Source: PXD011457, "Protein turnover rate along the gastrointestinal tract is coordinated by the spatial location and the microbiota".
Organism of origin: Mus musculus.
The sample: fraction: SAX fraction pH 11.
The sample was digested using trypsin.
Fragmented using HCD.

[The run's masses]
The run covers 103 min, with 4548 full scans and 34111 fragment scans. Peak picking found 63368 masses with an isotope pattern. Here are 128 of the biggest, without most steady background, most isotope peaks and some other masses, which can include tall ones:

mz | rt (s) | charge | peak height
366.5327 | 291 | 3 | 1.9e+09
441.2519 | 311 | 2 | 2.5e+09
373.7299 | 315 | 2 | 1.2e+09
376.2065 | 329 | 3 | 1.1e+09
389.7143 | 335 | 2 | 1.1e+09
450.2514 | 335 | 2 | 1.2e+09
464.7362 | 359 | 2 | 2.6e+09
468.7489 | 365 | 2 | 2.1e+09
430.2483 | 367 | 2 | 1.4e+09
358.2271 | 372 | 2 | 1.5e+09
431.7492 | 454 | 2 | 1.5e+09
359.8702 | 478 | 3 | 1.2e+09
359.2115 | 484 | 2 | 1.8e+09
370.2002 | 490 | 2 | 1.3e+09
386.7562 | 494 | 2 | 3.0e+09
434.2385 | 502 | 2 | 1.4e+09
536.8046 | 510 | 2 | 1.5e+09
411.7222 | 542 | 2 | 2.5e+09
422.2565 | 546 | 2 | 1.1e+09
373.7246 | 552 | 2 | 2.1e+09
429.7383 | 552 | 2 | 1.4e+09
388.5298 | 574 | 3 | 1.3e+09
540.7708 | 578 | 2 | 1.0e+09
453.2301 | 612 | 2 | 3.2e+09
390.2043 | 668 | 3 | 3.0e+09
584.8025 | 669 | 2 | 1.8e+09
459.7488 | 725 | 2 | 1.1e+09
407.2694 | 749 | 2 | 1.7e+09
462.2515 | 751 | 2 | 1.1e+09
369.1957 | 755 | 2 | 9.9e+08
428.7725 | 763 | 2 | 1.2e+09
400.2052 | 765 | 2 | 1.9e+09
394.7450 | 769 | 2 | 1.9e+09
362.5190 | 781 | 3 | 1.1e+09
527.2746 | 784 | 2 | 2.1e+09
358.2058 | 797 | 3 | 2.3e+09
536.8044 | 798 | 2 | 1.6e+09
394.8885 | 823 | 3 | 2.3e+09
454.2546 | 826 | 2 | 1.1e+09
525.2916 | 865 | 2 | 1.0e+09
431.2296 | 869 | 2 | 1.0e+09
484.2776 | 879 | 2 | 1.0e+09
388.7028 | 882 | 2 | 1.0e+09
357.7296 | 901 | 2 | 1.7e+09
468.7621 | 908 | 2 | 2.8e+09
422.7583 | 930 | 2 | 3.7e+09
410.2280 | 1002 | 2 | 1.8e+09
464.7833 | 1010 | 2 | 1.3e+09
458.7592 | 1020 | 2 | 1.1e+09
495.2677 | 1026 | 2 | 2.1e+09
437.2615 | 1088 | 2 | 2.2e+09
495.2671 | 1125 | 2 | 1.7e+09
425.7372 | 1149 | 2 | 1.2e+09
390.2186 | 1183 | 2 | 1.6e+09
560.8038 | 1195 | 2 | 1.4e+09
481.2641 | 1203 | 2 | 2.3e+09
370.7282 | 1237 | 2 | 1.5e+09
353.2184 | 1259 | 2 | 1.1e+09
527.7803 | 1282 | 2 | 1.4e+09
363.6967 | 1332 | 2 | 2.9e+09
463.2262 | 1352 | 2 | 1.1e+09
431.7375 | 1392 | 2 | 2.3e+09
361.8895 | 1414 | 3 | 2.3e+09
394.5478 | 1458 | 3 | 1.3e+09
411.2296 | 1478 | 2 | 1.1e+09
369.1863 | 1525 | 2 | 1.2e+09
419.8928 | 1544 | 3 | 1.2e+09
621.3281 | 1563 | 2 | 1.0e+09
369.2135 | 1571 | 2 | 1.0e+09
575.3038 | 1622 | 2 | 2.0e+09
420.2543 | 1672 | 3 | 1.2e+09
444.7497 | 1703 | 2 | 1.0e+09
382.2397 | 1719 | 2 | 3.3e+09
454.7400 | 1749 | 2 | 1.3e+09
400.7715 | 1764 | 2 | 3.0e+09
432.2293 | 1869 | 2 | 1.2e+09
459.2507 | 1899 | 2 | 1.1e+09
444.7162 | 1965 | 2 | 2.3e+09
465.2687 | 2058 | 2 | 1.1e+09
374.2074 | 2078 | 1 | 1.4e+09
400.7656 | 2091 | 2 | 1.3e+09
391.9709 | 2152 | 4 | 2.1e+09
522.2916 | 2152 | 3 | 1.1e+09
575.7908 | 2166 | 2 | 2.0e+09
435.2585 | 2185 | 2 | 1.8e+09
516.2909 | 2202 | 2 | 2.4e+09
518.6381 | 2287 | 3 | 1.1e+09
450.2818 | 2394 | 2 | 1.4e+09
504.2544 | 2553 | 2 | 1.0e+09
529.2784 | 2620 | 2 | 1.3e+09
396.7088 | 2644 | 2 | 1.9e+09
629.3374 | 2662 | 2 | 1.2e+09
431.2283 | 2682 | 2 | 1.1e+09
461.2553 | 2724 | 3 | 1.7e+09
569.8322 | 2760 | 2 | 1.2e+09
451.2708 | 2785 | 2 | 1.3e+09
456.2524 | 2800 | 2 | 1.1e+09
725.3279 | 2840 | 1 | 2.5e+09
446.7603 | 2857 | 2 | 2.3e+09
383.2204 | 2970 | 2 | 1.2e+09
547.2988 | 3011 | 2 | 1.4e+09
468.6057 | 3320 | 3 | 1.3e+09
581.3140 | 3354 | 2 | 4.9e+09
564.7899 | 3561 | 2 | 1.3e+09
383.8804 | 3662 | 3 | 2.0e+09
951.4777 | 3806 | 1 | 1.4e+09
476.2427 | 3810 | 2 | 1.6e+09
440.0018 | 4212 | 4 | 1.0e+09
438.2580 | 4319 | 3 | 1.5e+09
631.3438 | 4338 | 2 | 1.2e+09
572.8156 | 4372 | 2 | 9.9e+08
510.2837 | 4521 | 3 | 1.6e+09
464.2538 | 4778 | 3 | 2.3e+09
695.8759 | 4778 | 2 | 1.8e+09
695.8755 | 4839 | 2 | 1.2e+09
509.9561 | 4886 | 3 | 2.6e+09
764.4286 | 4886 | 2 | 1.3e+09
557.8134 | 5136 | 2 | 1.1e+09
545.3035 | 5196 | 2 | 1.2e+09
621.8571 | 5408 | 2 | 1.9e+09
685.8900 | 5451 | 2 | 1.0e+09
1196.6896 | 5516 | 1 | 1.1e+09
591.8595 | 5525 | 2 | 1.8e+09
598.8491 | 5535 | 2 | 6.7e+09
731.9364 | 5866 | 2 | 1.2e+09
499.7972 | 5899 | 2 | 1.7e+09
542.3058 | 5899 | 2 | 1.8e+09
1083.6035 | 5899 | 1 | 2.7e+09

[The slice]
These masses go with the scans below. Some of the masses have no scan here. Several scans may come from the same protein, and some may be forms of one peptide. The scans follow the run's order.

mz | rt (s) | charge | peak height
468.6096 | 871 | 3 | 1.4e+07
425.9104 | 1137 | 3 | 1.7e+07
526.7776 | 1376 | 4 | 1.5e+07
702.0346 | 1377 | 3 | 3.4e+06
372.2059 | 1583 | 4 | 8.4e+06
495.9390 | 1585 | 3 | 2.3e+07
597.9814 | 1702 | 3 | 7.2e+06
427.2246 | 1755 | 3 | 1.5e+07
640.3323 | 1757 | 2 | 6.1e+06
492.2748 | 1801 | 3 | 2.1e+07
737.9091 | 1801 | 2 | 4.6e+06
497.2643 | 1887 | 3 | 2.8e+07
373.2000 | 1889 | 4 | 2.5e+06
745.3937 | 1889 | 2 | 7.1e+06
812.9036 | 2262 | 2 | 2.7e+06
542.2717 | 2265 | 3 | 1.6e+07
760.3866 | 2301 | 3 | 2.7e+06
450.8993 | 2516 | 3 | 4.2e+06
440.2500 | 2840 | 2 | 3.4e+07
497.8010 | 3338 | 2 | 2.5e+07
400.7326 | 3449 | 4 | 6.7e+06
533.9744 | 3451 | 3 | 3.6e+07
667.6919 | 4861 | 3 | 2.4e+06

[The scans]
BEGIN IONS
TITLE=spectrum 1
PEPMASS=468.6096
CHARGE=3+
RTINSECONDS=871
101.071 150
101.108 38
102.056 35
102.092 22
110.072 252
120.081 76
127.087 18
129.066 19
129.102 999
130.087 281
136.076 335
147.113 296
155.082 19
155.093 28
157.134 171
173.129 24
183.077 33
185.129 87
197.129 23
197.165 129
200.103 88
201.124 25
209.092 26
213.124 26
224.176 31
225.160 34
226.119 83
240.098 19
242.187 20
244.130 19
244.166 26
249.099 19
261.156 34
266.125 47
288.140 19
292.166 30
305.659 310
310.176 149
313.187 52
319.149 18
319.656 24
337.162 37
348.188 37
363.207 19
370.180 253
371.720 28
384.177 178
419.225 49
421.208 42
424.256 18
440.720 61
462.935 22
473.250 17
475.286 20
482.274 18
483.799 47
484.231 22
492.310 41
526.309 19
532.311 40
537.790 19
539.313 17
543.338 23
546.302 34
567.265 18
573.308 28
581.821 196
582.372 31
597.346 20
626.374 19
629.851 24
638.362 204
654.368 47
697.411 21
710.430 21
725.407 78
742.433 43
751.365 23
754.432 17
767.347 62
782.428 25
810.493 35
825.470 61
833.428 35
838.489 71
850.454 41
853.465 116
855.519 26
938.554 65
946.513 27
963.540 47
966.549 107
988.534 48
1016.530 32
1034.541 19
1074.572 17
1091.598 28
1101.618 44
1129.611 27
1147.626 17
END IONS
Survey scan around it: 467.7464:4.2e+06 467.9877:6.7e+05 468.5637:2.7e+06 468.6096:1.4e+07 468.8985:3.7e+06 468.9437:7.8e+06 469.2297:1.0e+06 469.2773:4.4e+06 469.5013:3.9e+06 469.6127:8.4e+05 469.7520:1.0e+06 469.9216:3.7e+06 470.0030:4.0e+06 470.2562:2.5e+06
Peptide call: KLAQIRQQQYK - very strong
Fragment annotation: {"101.071": "imm(Q)", "101.108": "a1", "129.102": "y1-H2O", "130.087": "y1-NH3", "136.076": "imm(Y)", "147.113": "y1", "224.176": "b2-H2O", "225.160": "b2-NH3", "242.187": "b2", "292.166": "y2-H2O", "310.176": "y2", "313.187": "internal LAQ", "421.208": "y3-NH3", "424.256": "b4-NH3", "462.935": "precursor-NH3^3+", "475.286": "b8-NH3^2+", "482.274": "y7^2+", "483.799": "b8^2+", "526.309": "internal QIRQ", "537.790": "y8-NH3^2+", "539.313": "b9-NH3^2+", "546.302": "y8^2+", "573.308": "y9-NH3^2+", "581.821": "y9^2+", "629.851": "y10-NH3^2+", "638.362": "y10^2+", "833.428": "y6-NH3", "850.454": "y6", "946.513": "y7-NH3", "963.540": "y7", "1074.572": "y8-NH3", "1091.598": "y8"}

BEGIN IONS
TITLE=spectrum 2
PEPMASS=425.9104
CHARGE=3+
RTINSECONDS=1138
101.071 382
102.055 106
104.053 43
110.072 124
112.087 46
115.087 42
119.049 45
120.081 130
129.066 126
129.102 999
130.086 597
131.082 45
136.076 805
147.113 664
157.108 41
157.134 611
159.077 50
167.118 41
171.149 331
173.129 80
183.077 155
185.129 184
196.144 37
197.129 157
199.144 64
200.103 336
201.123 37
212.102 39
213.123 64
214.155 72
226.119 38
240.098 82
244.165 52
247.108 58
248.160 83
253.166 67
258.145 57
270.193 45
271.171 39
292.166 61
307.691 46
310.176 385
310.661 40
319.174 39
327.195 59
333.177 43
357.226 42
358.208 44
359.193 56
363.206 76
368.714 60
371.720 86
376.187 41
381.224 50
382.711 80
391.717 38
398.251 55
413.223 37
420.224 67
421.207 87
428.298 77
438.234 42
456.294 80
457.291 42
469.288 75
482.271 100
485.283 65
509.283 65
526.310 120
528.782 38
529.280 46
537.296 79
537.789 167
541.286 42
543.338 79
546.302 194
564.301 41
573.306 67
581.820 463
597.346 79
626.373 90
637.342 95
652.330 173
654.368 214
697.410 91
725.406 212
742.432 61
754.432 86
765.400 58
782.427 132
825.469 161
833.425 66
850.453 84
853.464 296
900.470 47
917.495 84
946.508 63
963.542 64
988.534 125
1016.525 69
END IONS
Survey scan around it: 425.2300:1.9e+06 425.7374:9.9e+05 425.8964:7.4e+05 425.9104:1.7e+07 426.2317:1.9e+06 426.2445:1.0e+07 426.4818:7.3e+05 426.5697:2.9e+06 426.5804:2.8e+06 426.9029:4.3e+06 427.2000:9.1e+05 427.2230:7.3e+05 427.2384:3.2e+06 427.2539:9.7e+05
Relative to scan 1, this peptide measures about 128.10 Da lighter. Shared peaks include that scan's y1, y2, y6, y7, y7^2+, y8^2+ and y9^2+.
Peptide call: LAQIRQQQYK - very strong
Fragment annotation: {"101.071": "imm(Q)", "112.087": "imm(R-NH3)", "129.102": "y1-H2O", "130.086": "y1-NH3", "136.076": "imm(Y)", "147.113": "y1", "157.134": "a2", "167.118": "b2-H2O", "185.129": "b2", "292.166": "y2-H2O", "310.176": "y2", "398.251": "internal QIR", "413.223": "internal RQQ", "420.224": "y3-H2O", "421.207": "y3-NH3", "438.234": "y3", "469.288": "internal AQIR", "482.271": "y7^2+", "526.310": "internal QIRQ", "537.789": "y8-NH3^2+", "541.286": "internal RQQQ", "546.302": "y8^2+", "573.306": "y9-NH3^2+", "581.820": "y9^2+", "833.425": "y6-NH3", "850.453": "y6", "946.508": "y7-NH3", "963.542": "y7"}

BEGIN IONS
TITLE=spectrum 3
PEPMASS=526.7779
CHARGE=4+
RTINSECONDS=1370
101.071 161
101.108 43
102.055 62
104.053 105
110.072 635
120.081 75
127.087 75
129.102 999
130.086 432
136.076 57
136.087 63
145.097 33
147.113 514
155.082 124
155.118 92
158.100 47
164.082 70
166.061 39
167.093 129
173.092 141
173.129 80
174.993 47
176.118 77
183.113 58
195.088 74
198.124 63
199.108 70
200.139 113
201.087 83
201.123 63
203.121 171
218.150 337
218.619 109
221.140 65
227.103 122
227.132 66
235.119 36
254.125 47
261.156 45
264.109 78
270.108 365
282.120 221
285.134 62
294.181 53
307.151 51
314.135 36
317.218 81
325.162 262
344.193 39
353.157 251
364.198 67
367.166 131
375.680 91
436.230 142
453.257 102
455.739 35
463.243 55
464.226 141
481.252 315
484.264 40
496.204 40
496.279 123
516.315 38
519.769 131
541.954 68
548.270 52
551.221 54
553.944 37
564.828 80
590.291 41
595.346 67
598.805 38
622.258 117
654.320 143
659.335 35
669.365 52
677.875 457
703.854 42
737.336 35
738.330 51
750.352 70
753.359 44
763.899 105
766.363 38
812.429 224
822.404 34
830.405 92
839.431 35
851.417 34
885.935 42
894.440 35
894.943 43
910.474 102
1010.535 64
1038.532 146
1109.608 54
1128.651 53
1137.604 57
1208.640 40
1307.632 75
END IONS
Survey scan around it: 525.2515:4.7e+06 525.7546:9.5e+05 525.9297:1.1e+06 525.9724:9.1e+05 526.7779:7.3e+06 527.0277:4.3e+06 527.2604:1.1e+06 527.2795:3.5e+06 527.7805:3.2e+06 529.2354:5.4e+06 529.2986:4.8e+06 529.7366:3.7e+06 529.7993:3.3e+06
Peptide call: KASGHPGDPESQQRLAQVAK - very strong
Fragment annotation: {"101.071": "imm(Q)", "101.108": "a1", "102.055": "imm(E)", "110.072": "imm(H)", "129.102": "y1-H2O", "130.086": "y1-NH3", "147.113": "y1", "183.113": "b2-NH3", "200.139": "b2", "201.123": "y2-NH3", "218.150": "y2", "264.109": "internal SGH-H2O", "270.108": "internal PGD", "282.120": "internal SGH", "314.135": "internal PES", "317.218": "y3", "344.193": "b4", "353.157": "internal ASGH", "367.166": "b8-NH3^2+", "375.680": "b8^2+", "453.257": "a5", "463.243": "b5-H2O", "464.226": "b5-NH3", "481.252": "b5", "496.204": "internal PGDPE", "516.315": "y5", "541.954": "y15^3+", "553.944": "b16^3+", "564.828": "y10^2+", "659.335": "y19^3+", "669.365": "y12-NH3^2+", "677.875": "y12^2+", "750.352": "b8", "763.899": "y14^2+", "812.429": "y15^2+", "885.935": "b17-NH3^2+", "894.440": "b17^2+", "894.943": "b17^2+ isotope", "1128.651": "y10"}

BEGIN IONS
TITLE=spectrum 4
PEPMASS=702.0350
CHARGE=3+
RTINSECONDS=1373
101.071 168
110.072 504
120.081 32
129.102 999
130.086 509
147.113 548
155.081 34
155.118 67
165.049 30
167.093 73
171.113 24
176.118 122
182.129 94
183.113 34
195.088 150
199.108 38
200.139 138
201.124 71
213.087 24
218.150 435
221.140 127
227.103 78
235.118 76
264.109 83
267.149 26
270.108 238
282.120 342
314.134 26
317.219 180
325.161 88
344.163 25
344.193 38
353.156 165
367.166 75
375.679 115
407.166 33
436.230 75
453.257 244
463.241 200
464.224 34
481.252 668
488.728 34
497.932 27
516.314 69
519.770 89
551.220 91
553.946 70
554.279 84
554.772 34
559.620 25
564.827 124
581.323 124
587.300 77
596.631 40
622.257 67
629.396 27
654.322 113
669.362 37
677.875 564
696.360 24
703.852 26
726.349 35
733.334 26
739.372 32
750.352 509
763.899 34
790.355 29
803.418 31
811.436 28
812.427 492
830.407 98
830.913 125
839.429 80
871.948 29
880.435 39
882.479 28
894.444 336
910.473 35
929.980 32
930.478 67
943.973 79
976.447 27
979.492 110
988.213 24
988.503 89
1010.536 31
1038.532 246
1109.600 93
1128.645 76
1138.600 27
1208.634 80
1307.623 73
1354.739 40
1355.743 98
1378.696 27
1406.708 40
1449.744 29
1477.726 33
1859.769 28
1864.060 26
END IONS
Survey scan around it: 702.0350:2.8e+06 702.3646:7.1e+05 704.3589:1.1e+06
The same neutral mass as scan 3, at another charge and at about the same time. Recurring here: scan 3's y2, y3, y5, y10, y10^2+, y12^2+, y14^2+ and y15^2+.
Peptide call: KASGHPGDPESQQRLAQVAK - very strong
Fragment annotation: {"101.071": "imm(Q)", "110.072": "imm(H)", "129.102": "y1-H2O", "130.086": "y1-NH3", "147.113": "y1", "155.081": "internal PG", "167.093": "internal GH-CO", "171.113": "internal VA", "182.129": "b2-H2O", "183.113": "b2-NH3", "195.088": "internal GH", "199.108": "internal PE-CO", "200.139": "b2", "201.124": "y2-NH3", "213.087": "internal DP", "218.150": "y2", "227.103": "internal PE", "235.118": "internal HP", "264.109": "internal SGH-H2O", "270.108": "internal PGD", "282.120": "internal SGH", "314.134": "internal PES", "317.219": "y3", "344.193": "b4", "353.156": "internal ASGH", "367.166": "b8-NH3^2+", "375.679": "b8^2+", "407.166": "internal HPGD", "453.257": "a5", "463.241": "b5-H2O", "464.224": "b5-NH3", "481.252": "b5", "488.728": "b10^2+", "516.314": "y5", "564.827": "y10^2+", "629.396": "y6", "669.362": "y12-NH3^2+", "677.875": "y12^2+", "696.360": "precursor-NH3^3+", "726.349": "internal PESQQR", "750.352": "b8", "763.899": "y14^2+", "803.418": "y15-H2O^2+", "812.427": "y15^2+", "830.407": "b16^2+", "830.913": "b16^2+ isotope", "871.948": "y16-H2O^2+", "894.444": "b17^2+", "943.973": "b18^2+", "976.447": "b10", "979.492": "b19^2+", "988.503": "y19^2+", "1128.645": "y10", "1354.739": "y12"}

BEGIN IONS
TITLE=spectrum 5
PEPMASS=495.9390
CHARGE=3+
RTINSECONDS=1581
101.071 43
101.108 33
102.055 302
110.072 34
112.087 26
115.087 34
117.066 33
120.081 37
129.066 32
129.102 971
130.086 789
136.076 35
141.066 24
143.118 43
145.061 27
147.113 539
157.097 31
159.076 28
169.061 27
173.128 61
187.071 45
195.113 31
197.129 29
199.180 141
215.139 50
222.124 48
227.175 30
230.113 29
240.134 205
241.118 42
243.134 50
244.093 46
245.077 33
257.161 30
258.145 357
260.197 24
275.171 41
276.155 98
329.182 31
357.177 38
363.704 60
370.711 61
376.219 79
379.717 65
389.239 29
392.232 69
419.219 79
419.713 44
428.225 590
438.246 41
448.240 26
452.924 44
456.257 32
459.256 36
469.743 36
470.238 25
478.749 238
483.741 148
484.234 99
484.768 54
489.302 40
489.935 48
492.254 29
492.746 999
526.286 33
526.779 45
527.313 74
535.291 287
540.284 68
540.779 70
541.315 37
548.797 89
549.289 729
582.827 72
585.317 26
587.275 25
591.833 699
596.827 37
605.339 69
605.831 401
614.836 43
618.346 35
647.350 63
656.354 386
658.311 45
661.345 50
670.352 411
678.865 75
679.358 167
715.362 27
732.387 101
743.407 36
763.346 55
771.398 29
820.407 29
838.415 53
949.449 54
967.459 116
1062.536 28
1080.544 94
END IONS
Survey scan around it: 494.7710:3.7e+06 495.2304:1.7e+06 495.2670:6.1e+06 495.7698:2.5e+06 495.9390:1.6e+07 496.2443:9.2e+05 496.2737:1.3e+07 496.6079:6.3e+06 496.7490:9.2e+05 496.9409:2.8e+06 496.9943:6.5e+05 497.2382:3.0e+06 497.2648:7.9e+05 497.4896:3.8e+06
Peptide call: EGLRQRDELIEK - very strong
Fragment annotation: {"101.071": "imm(Q)", "101.108": "imm(K)", "102.055": "a1", "112.087": "imm(R-NH3)", "129.102": "y1-H2O", "130.086": "y1-NH3", "147.113": "y1", "159.076": "a2", "169.061": "b2-H2O", "187.071": "b2", "199.180": "internal LI-CO", "215.139": "internal EL-CO", "227.175": "internal LI", "243.134": "internal EL", "245.077": "internal DE", "258.145": "y2-H2O", "276.155": "y2", "370.711": "b6^2+", "389.239": "y3", "419.219": "b7-H2O^2+", "419.713": "b7-NH3^2+", "428.225": "b7^2+", "438.246": "b4-H2O", "452.924": "y11^3+", "456.257": "b4", "483.741": "b8-H2O^2+", "484.234": "b8-NH3^2+", "489.935": "precursor-H2O^3+", "492.746": "b8^2+", "540.284": "b9-H2O^2+", "540.779": "b9-NH3^2+", "549.289": "b9^2+", "585.317": "y9-NH3^2+", "596.827": "b10-H2O^2+", "605.831": "b10^2+", "661.345": "b11-H2O^2+", "670.352": "b11^2+", "743.407": "precursor^2+", "838.415": "b7-NH3", "967.459": "b8-NH3", "1080.544": "b9-NH3"}

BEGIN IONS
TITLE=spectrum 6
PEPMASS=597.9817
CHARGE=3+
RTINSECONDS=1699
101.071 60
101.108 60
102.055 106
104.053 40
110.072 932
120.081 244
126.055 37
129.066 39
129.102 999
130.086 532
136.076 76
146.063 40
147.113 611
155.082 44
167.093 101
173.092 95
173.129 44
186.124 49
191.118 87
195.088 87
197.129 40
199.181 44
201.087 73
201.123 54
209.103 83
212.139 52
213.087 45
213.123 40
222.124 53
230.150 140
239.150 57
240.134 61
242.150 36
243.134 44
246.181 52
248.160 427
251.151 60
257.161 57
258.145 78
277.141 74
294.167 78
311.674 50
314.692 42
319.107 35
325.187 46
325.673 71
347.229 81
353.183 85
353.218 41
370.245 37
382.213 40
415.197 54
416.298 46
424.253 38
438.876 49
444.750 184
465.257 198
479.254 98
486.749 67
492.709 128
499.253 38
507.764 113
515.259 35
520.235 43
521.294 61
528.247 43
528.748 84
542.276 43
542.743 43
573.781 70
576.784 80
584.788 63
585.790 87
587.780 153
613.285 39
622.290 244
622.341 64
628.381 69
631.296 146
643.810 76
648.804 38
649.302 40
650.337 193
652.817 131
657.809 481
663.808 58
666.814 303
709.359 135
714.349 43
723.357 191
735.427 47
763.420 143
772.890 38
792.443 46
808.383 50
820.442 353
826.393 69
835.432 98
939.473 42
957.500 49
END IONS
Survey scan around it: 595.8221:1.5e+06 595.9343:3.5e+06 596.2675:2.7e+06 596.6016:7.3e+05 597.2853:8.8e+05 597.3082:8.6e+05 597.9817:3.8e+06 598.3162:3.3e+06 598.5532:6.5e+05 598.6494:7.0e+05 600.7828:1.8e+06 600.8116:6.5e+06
Peptide call: HRVQELGHGC(cam)SALVTK - very strong
Fragment annotation: {"101.071": "imm(Q)", "101.108": "imm(K)", "102.055": "imm(E)", "110.072": "imm(H)", "129.102": "y1-H2O", "130.086": "y1-NH3", "147.113": "y1", "167.093": "internal GH-CO", "173.129": "internal VT-CO", "195.088": "internal GH", "201.123": "internal VT", "230.150": "y2-H2O", "243.134": "internal EL", "248.160": "y2", "277.141": "b2-NH3", "294.167": "b2", "319.107": "internal C(cam)SA", "325.673": "b5^2+", "347.229": "y3", "382.213": "b6^2+", "479.254": "b8^2+", "486.749": "y9^2+", "499.253": "b9-NH3^2+", "507.764": "b9^2+", "515.259": "y10^2+", "521.294": "b4", "587.780": "b10^2+", "622.290": "b11-H2O^2+", "622.341": "a5", "631.296": "b11^2+", "650.337": "b5", "657.809": "b12-H2O^2+", "666.814": "b12^2+", "714.349": "b13-H2O^2+", "723.357": "b13^2+", "735.427": "a6", "763.420": "b6", "772.890": "b14^2+", "792.443": "a7", "820.442": "b7", "835.432": "y8", "957.500": "b8"}

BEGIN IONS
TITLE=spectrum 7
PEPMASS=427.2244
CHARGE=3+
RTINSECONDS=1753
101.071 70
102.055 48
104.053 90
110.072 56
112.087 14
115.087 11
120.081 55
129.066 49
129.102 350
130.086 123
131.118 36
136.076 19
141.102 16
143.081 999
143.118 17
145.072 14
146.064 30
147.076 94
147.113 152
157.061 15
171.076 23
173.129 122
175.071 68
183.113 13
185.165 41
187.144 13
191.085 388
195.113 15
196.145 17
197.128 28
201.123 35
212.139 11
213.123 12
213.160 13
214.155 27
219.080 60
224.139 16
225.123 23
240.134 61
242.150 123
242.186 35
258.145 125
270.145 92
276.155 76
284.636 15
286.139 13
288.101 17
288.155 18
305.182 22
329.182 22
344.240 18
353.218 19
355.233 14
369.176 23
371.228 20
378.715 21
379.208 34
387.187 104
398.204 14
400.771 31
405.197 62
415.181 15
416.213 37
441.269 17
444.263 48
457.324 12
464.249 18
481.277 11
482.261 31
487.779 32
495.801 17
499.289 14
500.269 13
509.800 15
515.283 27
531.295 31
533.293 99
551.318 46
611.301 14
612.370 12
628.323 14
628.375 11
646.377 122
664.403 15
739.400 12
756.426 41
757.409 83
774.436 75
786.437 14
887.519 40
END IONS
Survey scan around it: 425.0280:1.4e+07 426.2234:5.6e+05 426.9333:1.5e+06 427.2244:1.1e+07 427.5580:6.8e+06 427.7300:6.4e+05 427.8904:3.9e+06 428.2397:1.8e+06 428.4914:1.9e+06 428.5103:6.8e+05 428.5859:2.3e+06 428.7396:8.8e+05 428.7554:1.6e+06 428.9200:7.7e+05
Peptide call: SMSSLQIKEEK - very strong
Fragment annotation: {"101.071": "imm(Q)", "102.055": "imm(E)", "104.053": "imm(M)", "129.102": "y1-H2O", "130.086": "y1-NH3", "147.113": "y1", "191.085": "a2", "219.080": "b2", "258.145": "y2-H2O", "270.145": "internal SSL-H2O", "276.155": "y2", "288.101": "b3-H2O", "288.155": "internal SSL", "329.182": "internal SLQ", "353.218": "internal IKE-H2O", "355.233": "internal LQI", "371.228": "internal IKE", "378.715": "y6-H2O^2+", "379.208": "y6-NH3^2+", "387.187": "y3-H2O", "405.197": "y3", "416.213": "internal SSLQ", "444.263": "y7^2+", "487.779": "y8^2+", "499.289": "internal QIKE", "500.269": "internal IKEE", "515.283": "y4-H2O", "531.295": "y9^2+", "533.293": "y4", "646.377": "y5", "756.426": "y6-H2O", "757.409": "y6-NH3", "774.436": "y6", "887.519": "y7"}

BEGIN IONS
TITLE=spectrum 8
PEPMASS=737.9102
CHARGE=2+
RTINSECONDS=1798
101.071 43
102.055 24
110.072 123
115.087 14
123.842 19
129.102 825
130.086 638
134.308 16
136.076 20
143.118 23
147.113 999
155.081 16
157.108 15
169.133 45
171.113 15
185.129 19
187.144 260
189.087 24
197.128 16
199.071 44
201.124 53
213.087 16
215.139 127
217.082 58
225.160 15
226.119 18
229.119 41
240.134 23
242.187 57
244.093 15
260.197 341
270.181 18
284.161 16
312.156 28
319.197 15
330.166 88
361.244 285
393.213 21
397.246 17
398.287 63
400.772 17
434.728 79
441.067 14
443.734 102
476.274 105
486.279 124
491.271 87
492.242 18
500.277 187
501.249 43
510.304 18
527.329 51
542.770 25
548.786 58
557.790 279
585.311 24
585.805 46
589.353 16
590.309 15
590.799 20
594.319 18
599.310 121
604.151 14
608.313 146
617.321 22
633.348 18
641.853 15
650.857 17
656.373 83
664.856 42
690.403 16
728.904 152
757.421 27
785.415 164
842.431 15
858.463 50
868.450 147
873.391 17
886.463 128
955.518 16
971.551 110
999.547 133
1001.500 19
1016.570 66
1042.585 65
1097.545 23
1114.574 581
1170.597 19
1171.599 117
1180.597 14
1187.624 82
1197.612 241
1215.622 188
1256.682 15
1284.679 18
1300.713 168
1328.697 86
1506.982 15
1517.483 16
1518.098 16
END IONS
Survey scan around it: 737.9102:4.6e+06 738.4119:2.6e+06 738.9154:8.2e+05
Peptide call: LKREEETLDTIK - very strong
Fragment annotation: {"102.055": "imm(E)", "129.102": "y1-H2O", "130.086": "y1-NH3", "147.113": "y1", "187.144": "internal TL-CO", "189.087": "internal DT-CO", "197.128": "internal TL-H2O", "199.071": "internal DT-H2O", "201.124": "internal LD-CO", "215.139": "internal TL", "217.082": "internal DT", "225.160": "b2-NH3", "229.119": "internal LD", "242.187": "b2", "260.197": "y2", "312.156": "internal TLD-H2O", "330.166": "internal TLD", "361.244": "y3", "393.213": "b6^2+", "398.287": "b3", "434.728": "b7-H2O^2+", "443.734": "b7^2+", "476.274": "y4", "491.271": "b8-H2O^2+", "500.277": "b8^2+", "510.304": "b4-NH3", "527.329": "b4", "548.786": "b9-H2O^2+", "557.790": "b9^2+", "589.353": "y5", "599.310": "b10-H2O^2+", "608.313": "b10^2+", "617.321": "y10^2+", "656.373": "b5", "664.856": "b11^2+", "690.403": "y6", "728.904": "precursor-H2O^2+", "757.421": "a6", "785.415": "b6", "858.463": "a7", "868.450": "b7-H2O", "886.463": "b7", "971.551": "a8", "999.547": "b8", "1097.545": "b9-NH3", "1114.574": "b9", "1187.624": "a10", "1197.612": "b10-H2O", "1215.622": "b10", "1300.713": "a11", "1328.697": "b11"}

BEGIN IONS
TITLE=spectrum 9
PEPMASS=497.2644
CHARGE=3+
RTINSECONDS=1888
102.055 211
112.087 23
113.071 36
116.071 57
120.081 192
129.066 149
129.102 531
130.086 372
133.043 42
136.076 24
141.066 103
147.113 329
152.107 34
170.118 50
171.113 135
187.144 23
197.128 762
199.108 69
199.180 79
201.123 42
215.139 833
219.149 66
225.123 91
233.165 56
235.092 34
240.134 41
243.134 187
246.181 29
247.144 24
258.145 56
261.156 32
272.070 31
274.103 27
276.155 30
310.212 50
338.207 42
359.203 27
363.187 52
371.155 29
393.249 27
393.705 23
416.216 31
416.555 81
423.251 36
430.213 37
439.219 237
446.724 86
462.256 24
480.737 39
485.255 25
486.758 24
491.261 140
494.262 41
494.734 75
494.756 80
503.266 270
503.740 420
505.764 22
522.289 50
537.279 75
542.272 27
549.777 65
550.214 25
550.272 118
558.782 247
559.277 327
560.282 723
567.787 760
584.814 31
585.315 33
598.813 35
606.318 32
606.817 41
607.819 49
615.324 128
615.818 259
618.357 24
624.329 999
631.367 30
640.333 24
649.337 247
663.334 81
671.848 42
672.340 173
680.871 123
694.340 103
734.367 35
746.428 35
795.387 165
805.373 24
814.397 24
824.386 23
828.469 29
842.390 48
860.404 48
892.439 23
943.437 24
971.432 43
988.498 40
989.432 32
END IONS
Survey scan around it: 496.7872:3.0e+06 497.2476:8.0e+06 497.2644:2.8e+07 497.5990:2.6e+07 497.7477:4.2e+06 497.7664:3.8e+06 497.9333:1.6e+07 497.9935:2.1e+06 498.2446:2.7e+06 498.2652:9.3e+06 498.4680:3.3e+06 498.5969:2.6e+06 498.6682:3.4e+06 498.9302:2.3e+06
Peptide call: ELIEC(cam)ARRVSEK - very strong
Fragment annotation: {"102.055": "a1", "112.087": "imm(R-NH3)", "129.102": "y1-H2O", "130.086": "y1-NH3", "133.043": "imm(C(cam))", "147.113": "y1", "215.139": "a2", "225.123": "b2-H2O", "243.134": "b2", "258.145": "y2-H2O", "276.155": "y2", "338.207": "b3-H2O", "363.187": "y3", "416.555": "y10^3+", "423.251": "y7^2+", "462.256": "y4", "485.255": "b4", "491.261": "precursor-H2O^3+", "494.262": "y8-H2O^2+", "494.756": "y8-NH3^2+", "503.266": "y8^2+", "505.764": "b8-H2O^2+", "558.782": "y9-H2O^2+", "559.277": "y9-NH3^2+", "567.787": "y9^2+", "598.813": "b10-H2O^2+", "607.819": "b10^2+", "615.324": "y10-H2O^2+", "615.818": "y10-NH3^2+", "618.357": "y5", "624.329": "y10^2+", "663.334": "b11-H2O^2+", "672.340": "b11^2+", "680.871": "y11^2+", "828.469": "y7-NH3", "988.498": "y8-NH3"}

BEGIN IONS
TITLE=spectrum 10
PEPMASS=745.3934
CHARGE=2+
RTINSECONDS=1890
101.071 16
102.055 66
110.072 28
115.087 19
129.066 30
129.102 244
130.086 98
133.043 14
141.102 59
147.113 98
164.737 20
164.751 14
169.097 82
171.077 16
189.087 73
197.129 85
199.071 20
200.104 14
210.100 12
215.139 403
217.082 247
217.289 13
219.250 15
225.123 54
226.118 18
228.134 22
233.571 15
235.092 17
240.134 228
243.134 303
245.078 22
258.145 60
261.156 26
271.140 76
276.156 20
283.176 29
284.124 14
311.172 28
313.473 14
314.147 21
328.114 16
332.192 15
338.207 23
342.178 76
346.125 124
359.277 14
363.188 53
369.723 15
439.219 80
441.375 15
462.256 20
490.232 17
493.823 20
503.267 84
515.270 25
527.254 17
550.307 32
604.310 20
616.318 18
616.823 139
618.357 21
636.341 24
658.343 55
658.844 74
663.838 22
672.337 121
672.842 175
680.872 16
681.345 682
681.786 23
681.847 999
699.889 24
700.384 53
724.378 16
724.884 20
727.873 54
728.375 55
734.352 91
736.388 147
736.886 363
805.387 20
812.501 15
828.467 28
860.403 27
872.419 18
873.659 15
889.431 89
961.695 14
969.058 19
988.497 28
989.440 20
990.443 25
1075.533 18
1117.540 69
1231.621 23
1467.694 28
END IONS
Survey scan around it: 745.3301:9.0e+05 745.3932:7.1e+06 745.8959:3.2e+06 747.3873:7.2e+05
Same neutral mass as scan 9, in a different charge state and at about the same time. Shared peaks include that scan's b11^2+, y1, y2, y3, y4, y5, y8^2+ and y11^2+.
Peptide call: ELIEC(cam)ARRVSEK - very strong
Fragment annotation: {"102.055": "a1", "129.102": "y1-H2O", "130.086": "y1-NH3", "133.043": "imm(C(cam))", "147.113": "y1", "215.139": "a2", "225.123": "b2-H2O", "243.134": "b2", "258.145": "y2-H2O", "276.156": "y2", "338.207": "b3-H2O", "363.188": "y3", "462.256": "y4", "503.267": "y8^2+", "618.357": "y5", "672.337": "b11^2+", "672.842": "b11^2+ isotope", "680.872": "y11^2+", "736.388": "precursor-H2O^2+", "736.886": "precursor-NH3^2+", "828.467": "y7-NH3", "988.497": "y8-NH3", "1117.540": "y9-NH3"}

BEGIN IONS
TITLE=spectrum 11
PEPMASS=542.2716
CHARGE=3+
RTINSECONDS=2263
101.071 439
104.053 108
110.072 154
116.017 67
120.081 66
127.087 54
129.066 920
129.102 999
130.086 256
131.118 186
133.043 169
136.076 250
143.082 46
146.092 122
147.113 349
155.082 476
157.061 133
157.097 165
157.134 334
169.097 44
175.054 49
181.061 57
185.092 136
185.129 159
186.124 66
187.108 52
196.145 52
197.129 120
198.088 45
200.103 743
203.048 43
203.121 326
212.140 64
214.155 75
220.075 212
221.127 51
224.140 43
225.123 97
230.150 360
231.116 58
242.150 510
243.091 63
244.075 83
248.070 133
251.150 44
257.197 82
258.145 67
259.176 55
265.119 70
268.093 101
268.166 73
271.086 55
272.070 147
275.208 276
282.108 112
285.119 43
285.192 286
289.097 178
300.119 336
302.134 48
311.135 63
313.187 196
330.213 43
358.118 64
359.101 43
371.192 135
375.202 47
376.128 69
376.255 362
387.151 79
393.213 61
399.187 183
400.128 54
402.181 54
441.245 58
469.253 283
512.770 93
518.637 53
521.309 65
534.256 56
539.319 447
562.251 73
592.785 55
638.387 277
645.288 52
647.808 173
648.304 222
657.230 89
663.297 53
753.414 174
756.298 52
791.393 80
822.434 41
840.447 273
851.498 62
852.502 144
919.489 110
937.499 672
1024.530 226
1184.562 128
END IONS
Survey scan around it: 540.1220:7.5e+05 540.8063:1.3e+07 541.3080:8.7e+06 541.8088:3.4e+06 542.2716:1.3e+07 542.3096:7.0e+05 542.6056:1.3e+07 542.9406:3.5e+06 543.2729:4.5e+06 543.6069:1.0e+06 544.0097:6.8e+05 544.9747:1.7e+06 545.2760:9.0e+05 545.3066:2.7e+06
Peptide call: AGALQC(cam)SPSDVYTKK - very strong
Fragment annotation: {"101.071": "a2", "129.066": "b2", "129.102": "y1-H2O", "130.086": "y1-NH3", "133.043": "imm(C(cam))", "136.076": "imm(Y)", "147.113": "y1", "157.097": "internal SP-CO", "157.134": "internal AL-CO", "185.092": "internal SP", "185.129": "internal AL", "200.103": "b3", "212.140": "internal TK-H2O", "214.155": "internal LQ-CO", "220.075": "internal C(cam)S-CO", "230.150": "internal TK", "242.150": "internal LQ", "248.070": "internal C(cam)S", "257.197": "y2-H2O", "265.119": "internal YT", "275.208": "y2", "282.108": "internal PSD-H2O", "285.192": "a4", "289.097": "internal QC(cam)", "300.119": "internal PSD", "302.134": "internal SDV", "313.187": "b4", "358.118": "internal QC(cam)S-H2O", "375.202": "internal YTK-H2O", "376.128": "internal QC(cam)S", "376.255": "y3", "387.151": "internal SPSD", "393.213": "internal YTK", "399.187": "internal PSDV", "402.181": "internal LQC(cam)", "441.245": "b5", "469.253": "y8^2+", "512.770": "y9^2+", "521.309": "y4-H2O", "539.319": "y4", "562.251": "internal PSDVY", "592.785": "y10^2+", "638.387": "y5", "647.808": "y11-H2O^2+", "648.304": "y11-NH3^2+", "663.297": "internal PSDVYT", "753.414": "y6", "822.434": "y7-H2O", "840.447": "y7", "919.489": "y8-H2O", "937.499": "y8", "1024.530": "y9", "1184.562": "y10"}

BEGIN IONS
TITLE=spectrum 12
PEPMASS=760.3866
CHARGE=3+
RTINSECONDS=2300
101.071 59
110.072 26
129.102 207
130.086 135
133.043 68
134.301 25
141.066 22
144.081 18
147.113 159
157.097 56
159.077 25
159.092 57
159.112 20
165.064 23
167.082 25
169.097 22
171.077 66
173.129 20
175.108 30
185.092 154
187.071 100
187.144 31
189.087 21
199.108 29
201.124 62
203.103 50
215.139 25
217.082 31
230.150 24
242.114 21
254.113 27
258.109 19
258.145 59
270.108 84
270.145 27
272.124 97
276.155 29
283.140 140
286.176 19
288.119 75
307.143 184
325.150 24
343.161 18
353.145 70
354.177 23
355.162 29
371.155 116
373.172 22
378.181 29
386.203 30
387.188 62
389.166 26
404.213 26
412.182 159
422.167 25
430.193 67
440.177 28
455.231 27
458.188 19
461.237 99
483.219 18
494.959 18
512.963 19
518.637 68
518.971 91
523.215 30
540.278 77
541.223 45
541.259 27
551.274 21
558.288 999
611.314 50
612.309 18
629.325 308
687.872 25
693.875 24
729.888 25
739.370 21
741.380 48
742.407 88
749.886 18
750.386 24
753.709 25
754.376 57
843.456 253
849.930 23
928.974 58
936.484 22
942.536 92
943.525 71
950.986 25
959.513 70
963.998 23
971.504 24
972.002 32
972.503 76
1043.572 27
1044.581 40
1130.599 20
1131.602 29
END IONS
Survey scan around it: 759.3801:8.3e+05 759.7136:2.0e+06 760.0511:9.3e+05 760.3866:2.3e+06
Peptide call: unidentified

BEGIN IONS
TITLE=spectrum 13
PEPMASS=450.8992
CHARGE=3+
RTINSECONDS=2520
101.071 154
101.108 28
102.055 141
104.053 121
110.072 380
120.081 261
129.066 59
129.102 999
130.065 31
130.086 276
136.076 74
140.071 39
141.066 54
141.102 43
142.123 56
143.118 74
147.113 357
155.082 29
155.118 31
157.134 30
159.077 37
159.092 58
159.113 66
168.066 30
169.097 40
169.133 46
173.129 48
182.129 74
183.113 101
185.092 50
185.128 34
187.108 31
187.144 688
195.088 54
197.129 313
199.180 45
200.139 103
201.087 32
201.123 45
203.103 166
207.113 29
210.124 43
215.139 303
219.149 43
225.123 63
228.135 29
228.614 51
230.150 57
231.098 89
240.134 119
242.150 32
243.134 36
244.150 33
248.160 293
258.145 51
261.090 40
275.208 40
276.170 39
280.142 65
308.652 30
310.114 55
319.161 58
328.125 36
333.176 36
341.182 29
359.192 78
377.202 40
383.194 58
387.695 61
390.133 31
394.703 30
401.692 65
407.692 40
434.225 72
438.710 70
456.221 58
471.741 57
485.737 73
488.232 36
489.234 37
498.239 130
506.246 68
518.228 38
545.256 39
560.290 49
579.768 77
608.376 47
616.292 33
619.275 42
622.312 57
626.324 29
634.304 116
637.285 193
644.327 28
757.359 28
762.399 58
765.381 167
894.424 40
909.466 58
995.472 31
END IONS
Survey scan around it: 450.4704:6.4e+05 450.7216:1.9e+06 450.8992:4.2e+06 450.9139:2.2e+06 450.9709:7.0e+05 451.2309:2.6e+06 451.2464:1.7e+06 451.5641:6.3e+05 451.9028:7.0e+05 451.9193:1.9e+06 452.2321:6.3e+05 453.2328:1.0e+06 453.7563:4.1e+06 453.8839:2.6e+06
Peptide call: ELITEKMEETK - very strong
Fragment annotation: {"101.108": "imm(K)", "102.055": "a1", "104.053": "imm(M)", "129.102": "y1-H2O", "130.086": "y1-NH3", "147.113": "y1", "215.139": "a2", "225.123": "b2-H2O", "230.150": "y2-H2O", "243.134": "b2", "248.160": "y2", "359.192": "y3-H2O", "377.202": "y3", "383.194": "y6^2+", "390.133": "internal MEE", "438.710": "y7-H2O^2+", "488.232": "y4-H2O", "489.234": "y8-H2O^2+", "498.239": "y8^2+", "506.246": "y4", "518.228": "internal EKME", "619.275": "y5-H2O", "637.285": "y5", "765.381": "y6", "894.424": "y7", "995.472": "y8"}
Probably co-isolated: TLQVFKAETGEK (3+, m/z 450.91): y3 333.176, y4 434.225, y6 634.304, y7 762.399, y8 909.466

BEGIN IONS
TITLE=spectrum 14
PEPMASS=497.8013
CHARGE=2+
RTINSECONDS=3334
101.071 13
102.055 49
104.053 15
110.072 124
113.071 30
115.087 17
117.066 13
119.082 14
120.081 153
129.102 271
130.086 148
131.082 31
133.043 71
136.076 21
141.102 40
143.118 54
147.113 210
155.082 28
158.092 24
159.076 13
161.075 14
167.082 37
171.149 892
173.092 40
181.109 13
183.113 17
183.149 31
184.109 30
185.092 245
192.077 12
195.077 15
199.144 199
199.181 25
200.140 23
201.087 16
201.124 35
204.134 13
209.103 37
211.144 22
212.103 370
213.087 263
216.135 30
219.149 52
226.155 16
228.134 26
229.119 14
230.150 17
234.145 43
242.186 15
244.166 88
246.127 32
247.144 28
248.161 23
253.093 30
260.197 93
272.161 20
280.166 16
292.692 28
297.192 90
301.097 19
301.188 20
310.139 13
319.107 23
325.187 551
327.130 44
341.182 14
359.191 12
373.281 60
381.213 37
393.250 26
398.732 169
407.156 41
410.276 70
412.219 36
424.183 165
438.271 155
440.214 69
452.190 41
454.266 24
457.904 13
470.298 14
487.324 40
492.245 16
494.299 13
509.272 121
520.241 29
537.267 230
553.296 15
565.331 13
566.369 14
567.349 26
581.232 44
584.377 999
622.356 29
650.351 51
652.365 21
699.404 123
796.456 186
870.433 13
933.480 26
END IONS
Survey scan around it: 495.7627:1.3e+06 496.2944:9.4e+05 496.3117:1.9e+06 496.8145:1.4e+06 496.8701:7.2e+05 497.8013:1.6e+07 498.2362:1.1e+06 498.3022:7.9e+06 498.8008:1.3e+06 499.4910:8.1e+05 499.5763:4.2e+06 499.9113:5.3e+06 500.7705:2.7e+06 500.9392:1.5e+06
Peptide call: VVPDPNIIK - very strong
Fragment annotation: {"129.102": "y1-H2O", "130.086": "y1-NH3", "147.113": "y1", "171.149": "a2", "184.109": "internal PN-CO", "185.092": "internal PD-CO", "199.144": "b2", "200.140": "internal NI-CO", "212.103": "internal PN", "213.087": "internal PD", "228.134": "internal NI", "242.186": "y2-H2O", "244.166": "y4^2+", "260.197": "y2", "292.692": "y5^2+", "310.139": "internal PDP", "325.187": "internal PNI", "327.130": "internal DPN", "373.281": "y3", "398.732": "y7^2+", "424.183": "internal PDPN", "438.271": "internal PNII", "440.214": "internal DPNI", "470.298": "y4-NH3", "487.324": "y4", "537.267": "internal PDPNI", "567.349": "y5-NH3", "584.377": "y5", "650.351": "internal PDPNII", "699.404": "y6", "796.456": "y7"}

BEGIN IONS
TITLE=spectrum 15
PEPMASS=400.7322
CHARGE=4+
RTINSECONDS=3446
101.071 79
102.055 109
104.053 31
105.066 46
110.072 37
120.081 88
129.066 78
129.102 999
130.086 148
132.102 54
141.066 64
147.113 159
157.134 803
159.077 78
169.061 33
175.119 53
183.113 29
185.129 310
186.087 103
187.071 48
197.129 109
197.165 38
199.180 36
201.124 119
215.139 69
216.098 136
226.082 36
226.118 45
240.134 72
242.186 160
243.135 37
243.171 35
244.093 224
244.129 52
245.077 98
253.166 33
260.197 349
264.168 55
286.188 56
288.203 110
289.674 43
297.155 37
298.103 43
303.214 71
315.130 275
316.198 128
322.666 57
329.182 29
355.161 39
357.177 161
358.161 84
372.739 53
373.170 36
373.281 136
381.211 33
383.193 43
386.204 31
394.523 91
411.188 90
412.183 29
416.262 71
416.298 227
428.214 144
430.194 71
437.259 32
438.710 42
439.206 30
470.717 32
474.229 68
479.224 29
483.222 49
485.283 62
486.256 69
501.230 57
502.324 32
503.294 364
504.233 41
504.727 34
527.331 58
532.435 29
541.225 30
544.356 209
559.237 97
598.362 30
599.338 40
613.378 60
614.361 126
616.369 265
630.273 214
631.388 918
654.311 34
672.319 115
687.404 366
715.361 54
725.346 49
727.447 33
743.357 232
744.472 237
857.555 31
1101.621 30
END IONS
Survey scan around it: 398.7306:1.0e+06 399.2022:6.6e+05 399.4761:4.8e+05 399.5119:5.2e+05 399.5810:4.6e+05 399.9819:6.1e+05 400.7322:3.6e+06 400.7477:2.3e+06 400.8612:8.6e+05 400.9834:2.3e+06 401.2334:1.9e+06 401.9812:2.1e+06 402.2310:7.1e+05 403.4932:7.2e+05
Peptide call: LAGEKDELLSQIRK - very strong
Fragment annotation: {"101.071": "imm(Q)", "102.055": "imm(E)", "129.102": "y1-H2O", "130.086": "y1-NH3", "147.113": "y1", "157.134": "a2", "185.129": "b2", "264.168": "y4-NH3^2+", "286.188": "y2-NH3", "303.214": "y2", "316.198": "y5^2+", "329.182": "internal LSQ", "355.161": "internal EKD-H2O", "358.161": "internal DEL", "372.739": "y6^2+", "373.170": "internal EKD", "386.204": "internal AGEK", "416.298": "y3", "430.194": "internal GEKD", "485.283": "internal SQIR", "486.256": "internal KDEL", "527.331": "y4-NH3", "544.356": "y4", "613.378": "y5-H2O", "614.361": "y5-NH3", "631.388": "y5", "715.361": "a7", "725.346": "b7-H2O", "727.447": "y6-NH3", "743.357": "b7", "744.472": "y6", "857.555": "y7", "1101.621": "y9"}

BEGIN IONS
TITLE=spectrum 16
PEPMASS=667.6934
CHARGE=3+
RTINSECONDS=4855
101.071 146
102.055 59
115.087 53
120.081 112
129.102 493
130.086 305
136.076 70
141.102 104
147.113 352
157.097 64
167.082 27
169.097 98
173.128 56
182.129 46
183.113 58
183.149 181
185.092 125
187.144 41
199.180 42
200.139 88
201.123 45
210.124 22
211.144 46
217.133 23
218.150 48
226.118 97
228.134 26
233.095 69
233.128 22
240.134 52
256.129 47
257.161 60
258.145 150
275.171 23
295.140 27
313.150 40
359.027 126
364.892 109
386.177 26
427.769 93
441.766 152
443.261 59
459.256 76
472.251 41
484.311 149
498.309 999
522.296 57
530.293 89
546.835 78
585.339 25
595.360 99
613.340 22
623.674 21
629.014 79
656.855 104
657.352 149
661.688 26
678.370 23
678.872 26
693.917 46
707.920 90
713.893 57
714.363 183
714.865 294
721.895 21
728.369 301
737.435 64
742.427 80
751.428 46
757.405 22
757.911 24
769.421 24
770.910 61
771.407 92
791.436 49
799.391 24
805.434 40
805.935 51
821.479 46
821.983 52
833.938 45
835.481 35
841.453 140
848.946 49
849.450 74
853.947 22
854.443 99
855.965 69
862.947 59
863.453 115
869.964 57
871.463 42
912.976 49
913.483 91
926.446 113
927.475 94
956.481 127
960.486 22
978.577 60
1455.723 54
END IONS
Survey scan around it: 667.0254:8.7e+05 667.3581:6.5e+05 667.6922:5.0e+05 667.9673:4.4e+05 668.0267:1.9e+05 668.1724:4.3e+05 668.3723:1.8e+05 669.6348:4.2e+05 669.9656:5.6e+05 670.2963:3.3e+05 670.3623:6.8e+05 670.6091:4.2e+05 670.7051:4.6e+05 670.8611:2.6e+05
Peptide call: DNRGLTALDTVRDLPSQK picked at isotope +2 - very strong
Fragment annotation: {"101.071": "imm(Q)", "129.102": "y1-H2O", "130.086": "y1-NH3", "147.113": "y1", "257.161": "y2-H2O", "258.145": "y2-NH3", "275.171": "y2", "295.140": "internal PSQ-H2O", "313.150": "internal PSQ", "386.177": "b3", "459.256": "y4", "472.251": "internal DTVR", "522.296": "y9^2+", "656.855": "b12^2+", "657.352": "b12^2+ isotope", "714.363": "b13^2+", "714.865": "b13^2+ isotope", "728.369": "b7", "770.910": "b14^2+", "771.407": "b14^2+ isotope", "841.453": "b8", "853.947": "b16-H2O^2+", "854.443": "b16-NH3^2+", "862.947": "b16^2+", "863.453": "b16^2+ isotope", "956.481": "b9"}

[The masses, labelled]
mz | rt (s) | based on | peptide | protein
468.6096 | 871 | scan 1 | KLAQIRQQQYK | Tln1
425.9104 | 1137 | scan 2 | LAQIRQQQYK | Tln1
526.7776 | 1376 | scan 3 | KASGHPGDPESQQRLAQVAK | Tln1
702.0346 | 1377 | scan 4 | KASGHPGDPESQQRLAQVAK | Tln1
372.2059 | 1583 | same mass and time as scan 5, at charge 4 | EGLRQRDELIEK | Lrrfip2
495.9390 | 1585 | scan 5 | EGLRQRDELIEK | Lrrfip2
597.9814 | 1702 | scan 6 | HRVQELGHGC(cam)SALVTK | Tln1
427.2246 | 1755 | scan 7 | SMSSLQIKEEK | Ddx19a
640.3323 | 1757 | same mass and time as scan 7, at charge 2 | SMSSLQIKEEK | Ddx19a
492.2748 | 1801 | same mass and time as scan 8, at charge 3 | LKREEETLDTIK | Ddx19a
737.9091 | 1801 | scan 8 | LKREEETLDTIK | Ddx19a
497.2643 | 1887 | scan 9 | ELIEC(cam)ARRVSEK | Tln1
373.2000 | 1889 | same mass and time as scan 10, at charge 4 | ELIEC(cam)ARRVSEK | Tln1
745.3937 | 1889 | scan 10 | ELIEC(cam)ARRVSEK | Tln1
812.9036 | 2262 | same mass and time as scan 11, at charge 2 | AGALQC(cam)SPSDVYTKK | Tln1
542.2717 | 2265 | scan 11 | AGALQC(cam)SPSDVYTKK | Tln1
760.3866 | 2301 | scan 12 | not assigned | -
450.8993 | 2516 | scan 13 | ELITEKMEETK | Fam210a
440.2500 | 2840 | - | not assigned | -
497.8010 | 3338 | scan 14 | VVPDPNIIK | Ddx19a
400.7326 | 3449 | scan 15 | LAGEKDELLSQIRK | Lrrfip2
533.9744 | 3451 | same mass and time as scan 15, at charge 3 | LAGEKDELLSQIRK | Lrrfip2
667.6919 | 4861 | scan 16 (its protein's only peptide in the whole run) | DNRGLTALDTVRDLPSQK picked at isotope +2 | Anks1a (rests on one peptide)

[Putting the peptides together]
- Scans 1, 2, 3, 4, 6, 9, 10 and 11: 6 peptides of Talin-1 (Tln1, P26039). These scans cover residues 1171-1190, 1918-1960 and 2521-2531 of its 2541 residues.
- Scans 5 and 15: 2 peptides of Leucine-rich repeat flightless-interacting protein 2 (Lrrfip2, Q91WK0). These scans cover residues 206-217 and 267-280 of its 415 residues.
- Scans 7, 8 and 14: 3 peptides of ATP-dependent RNA helicase DDX19A (Ddx19a, Q61655). These scans cover residues 19-29 and 287-307 of its 478 residues.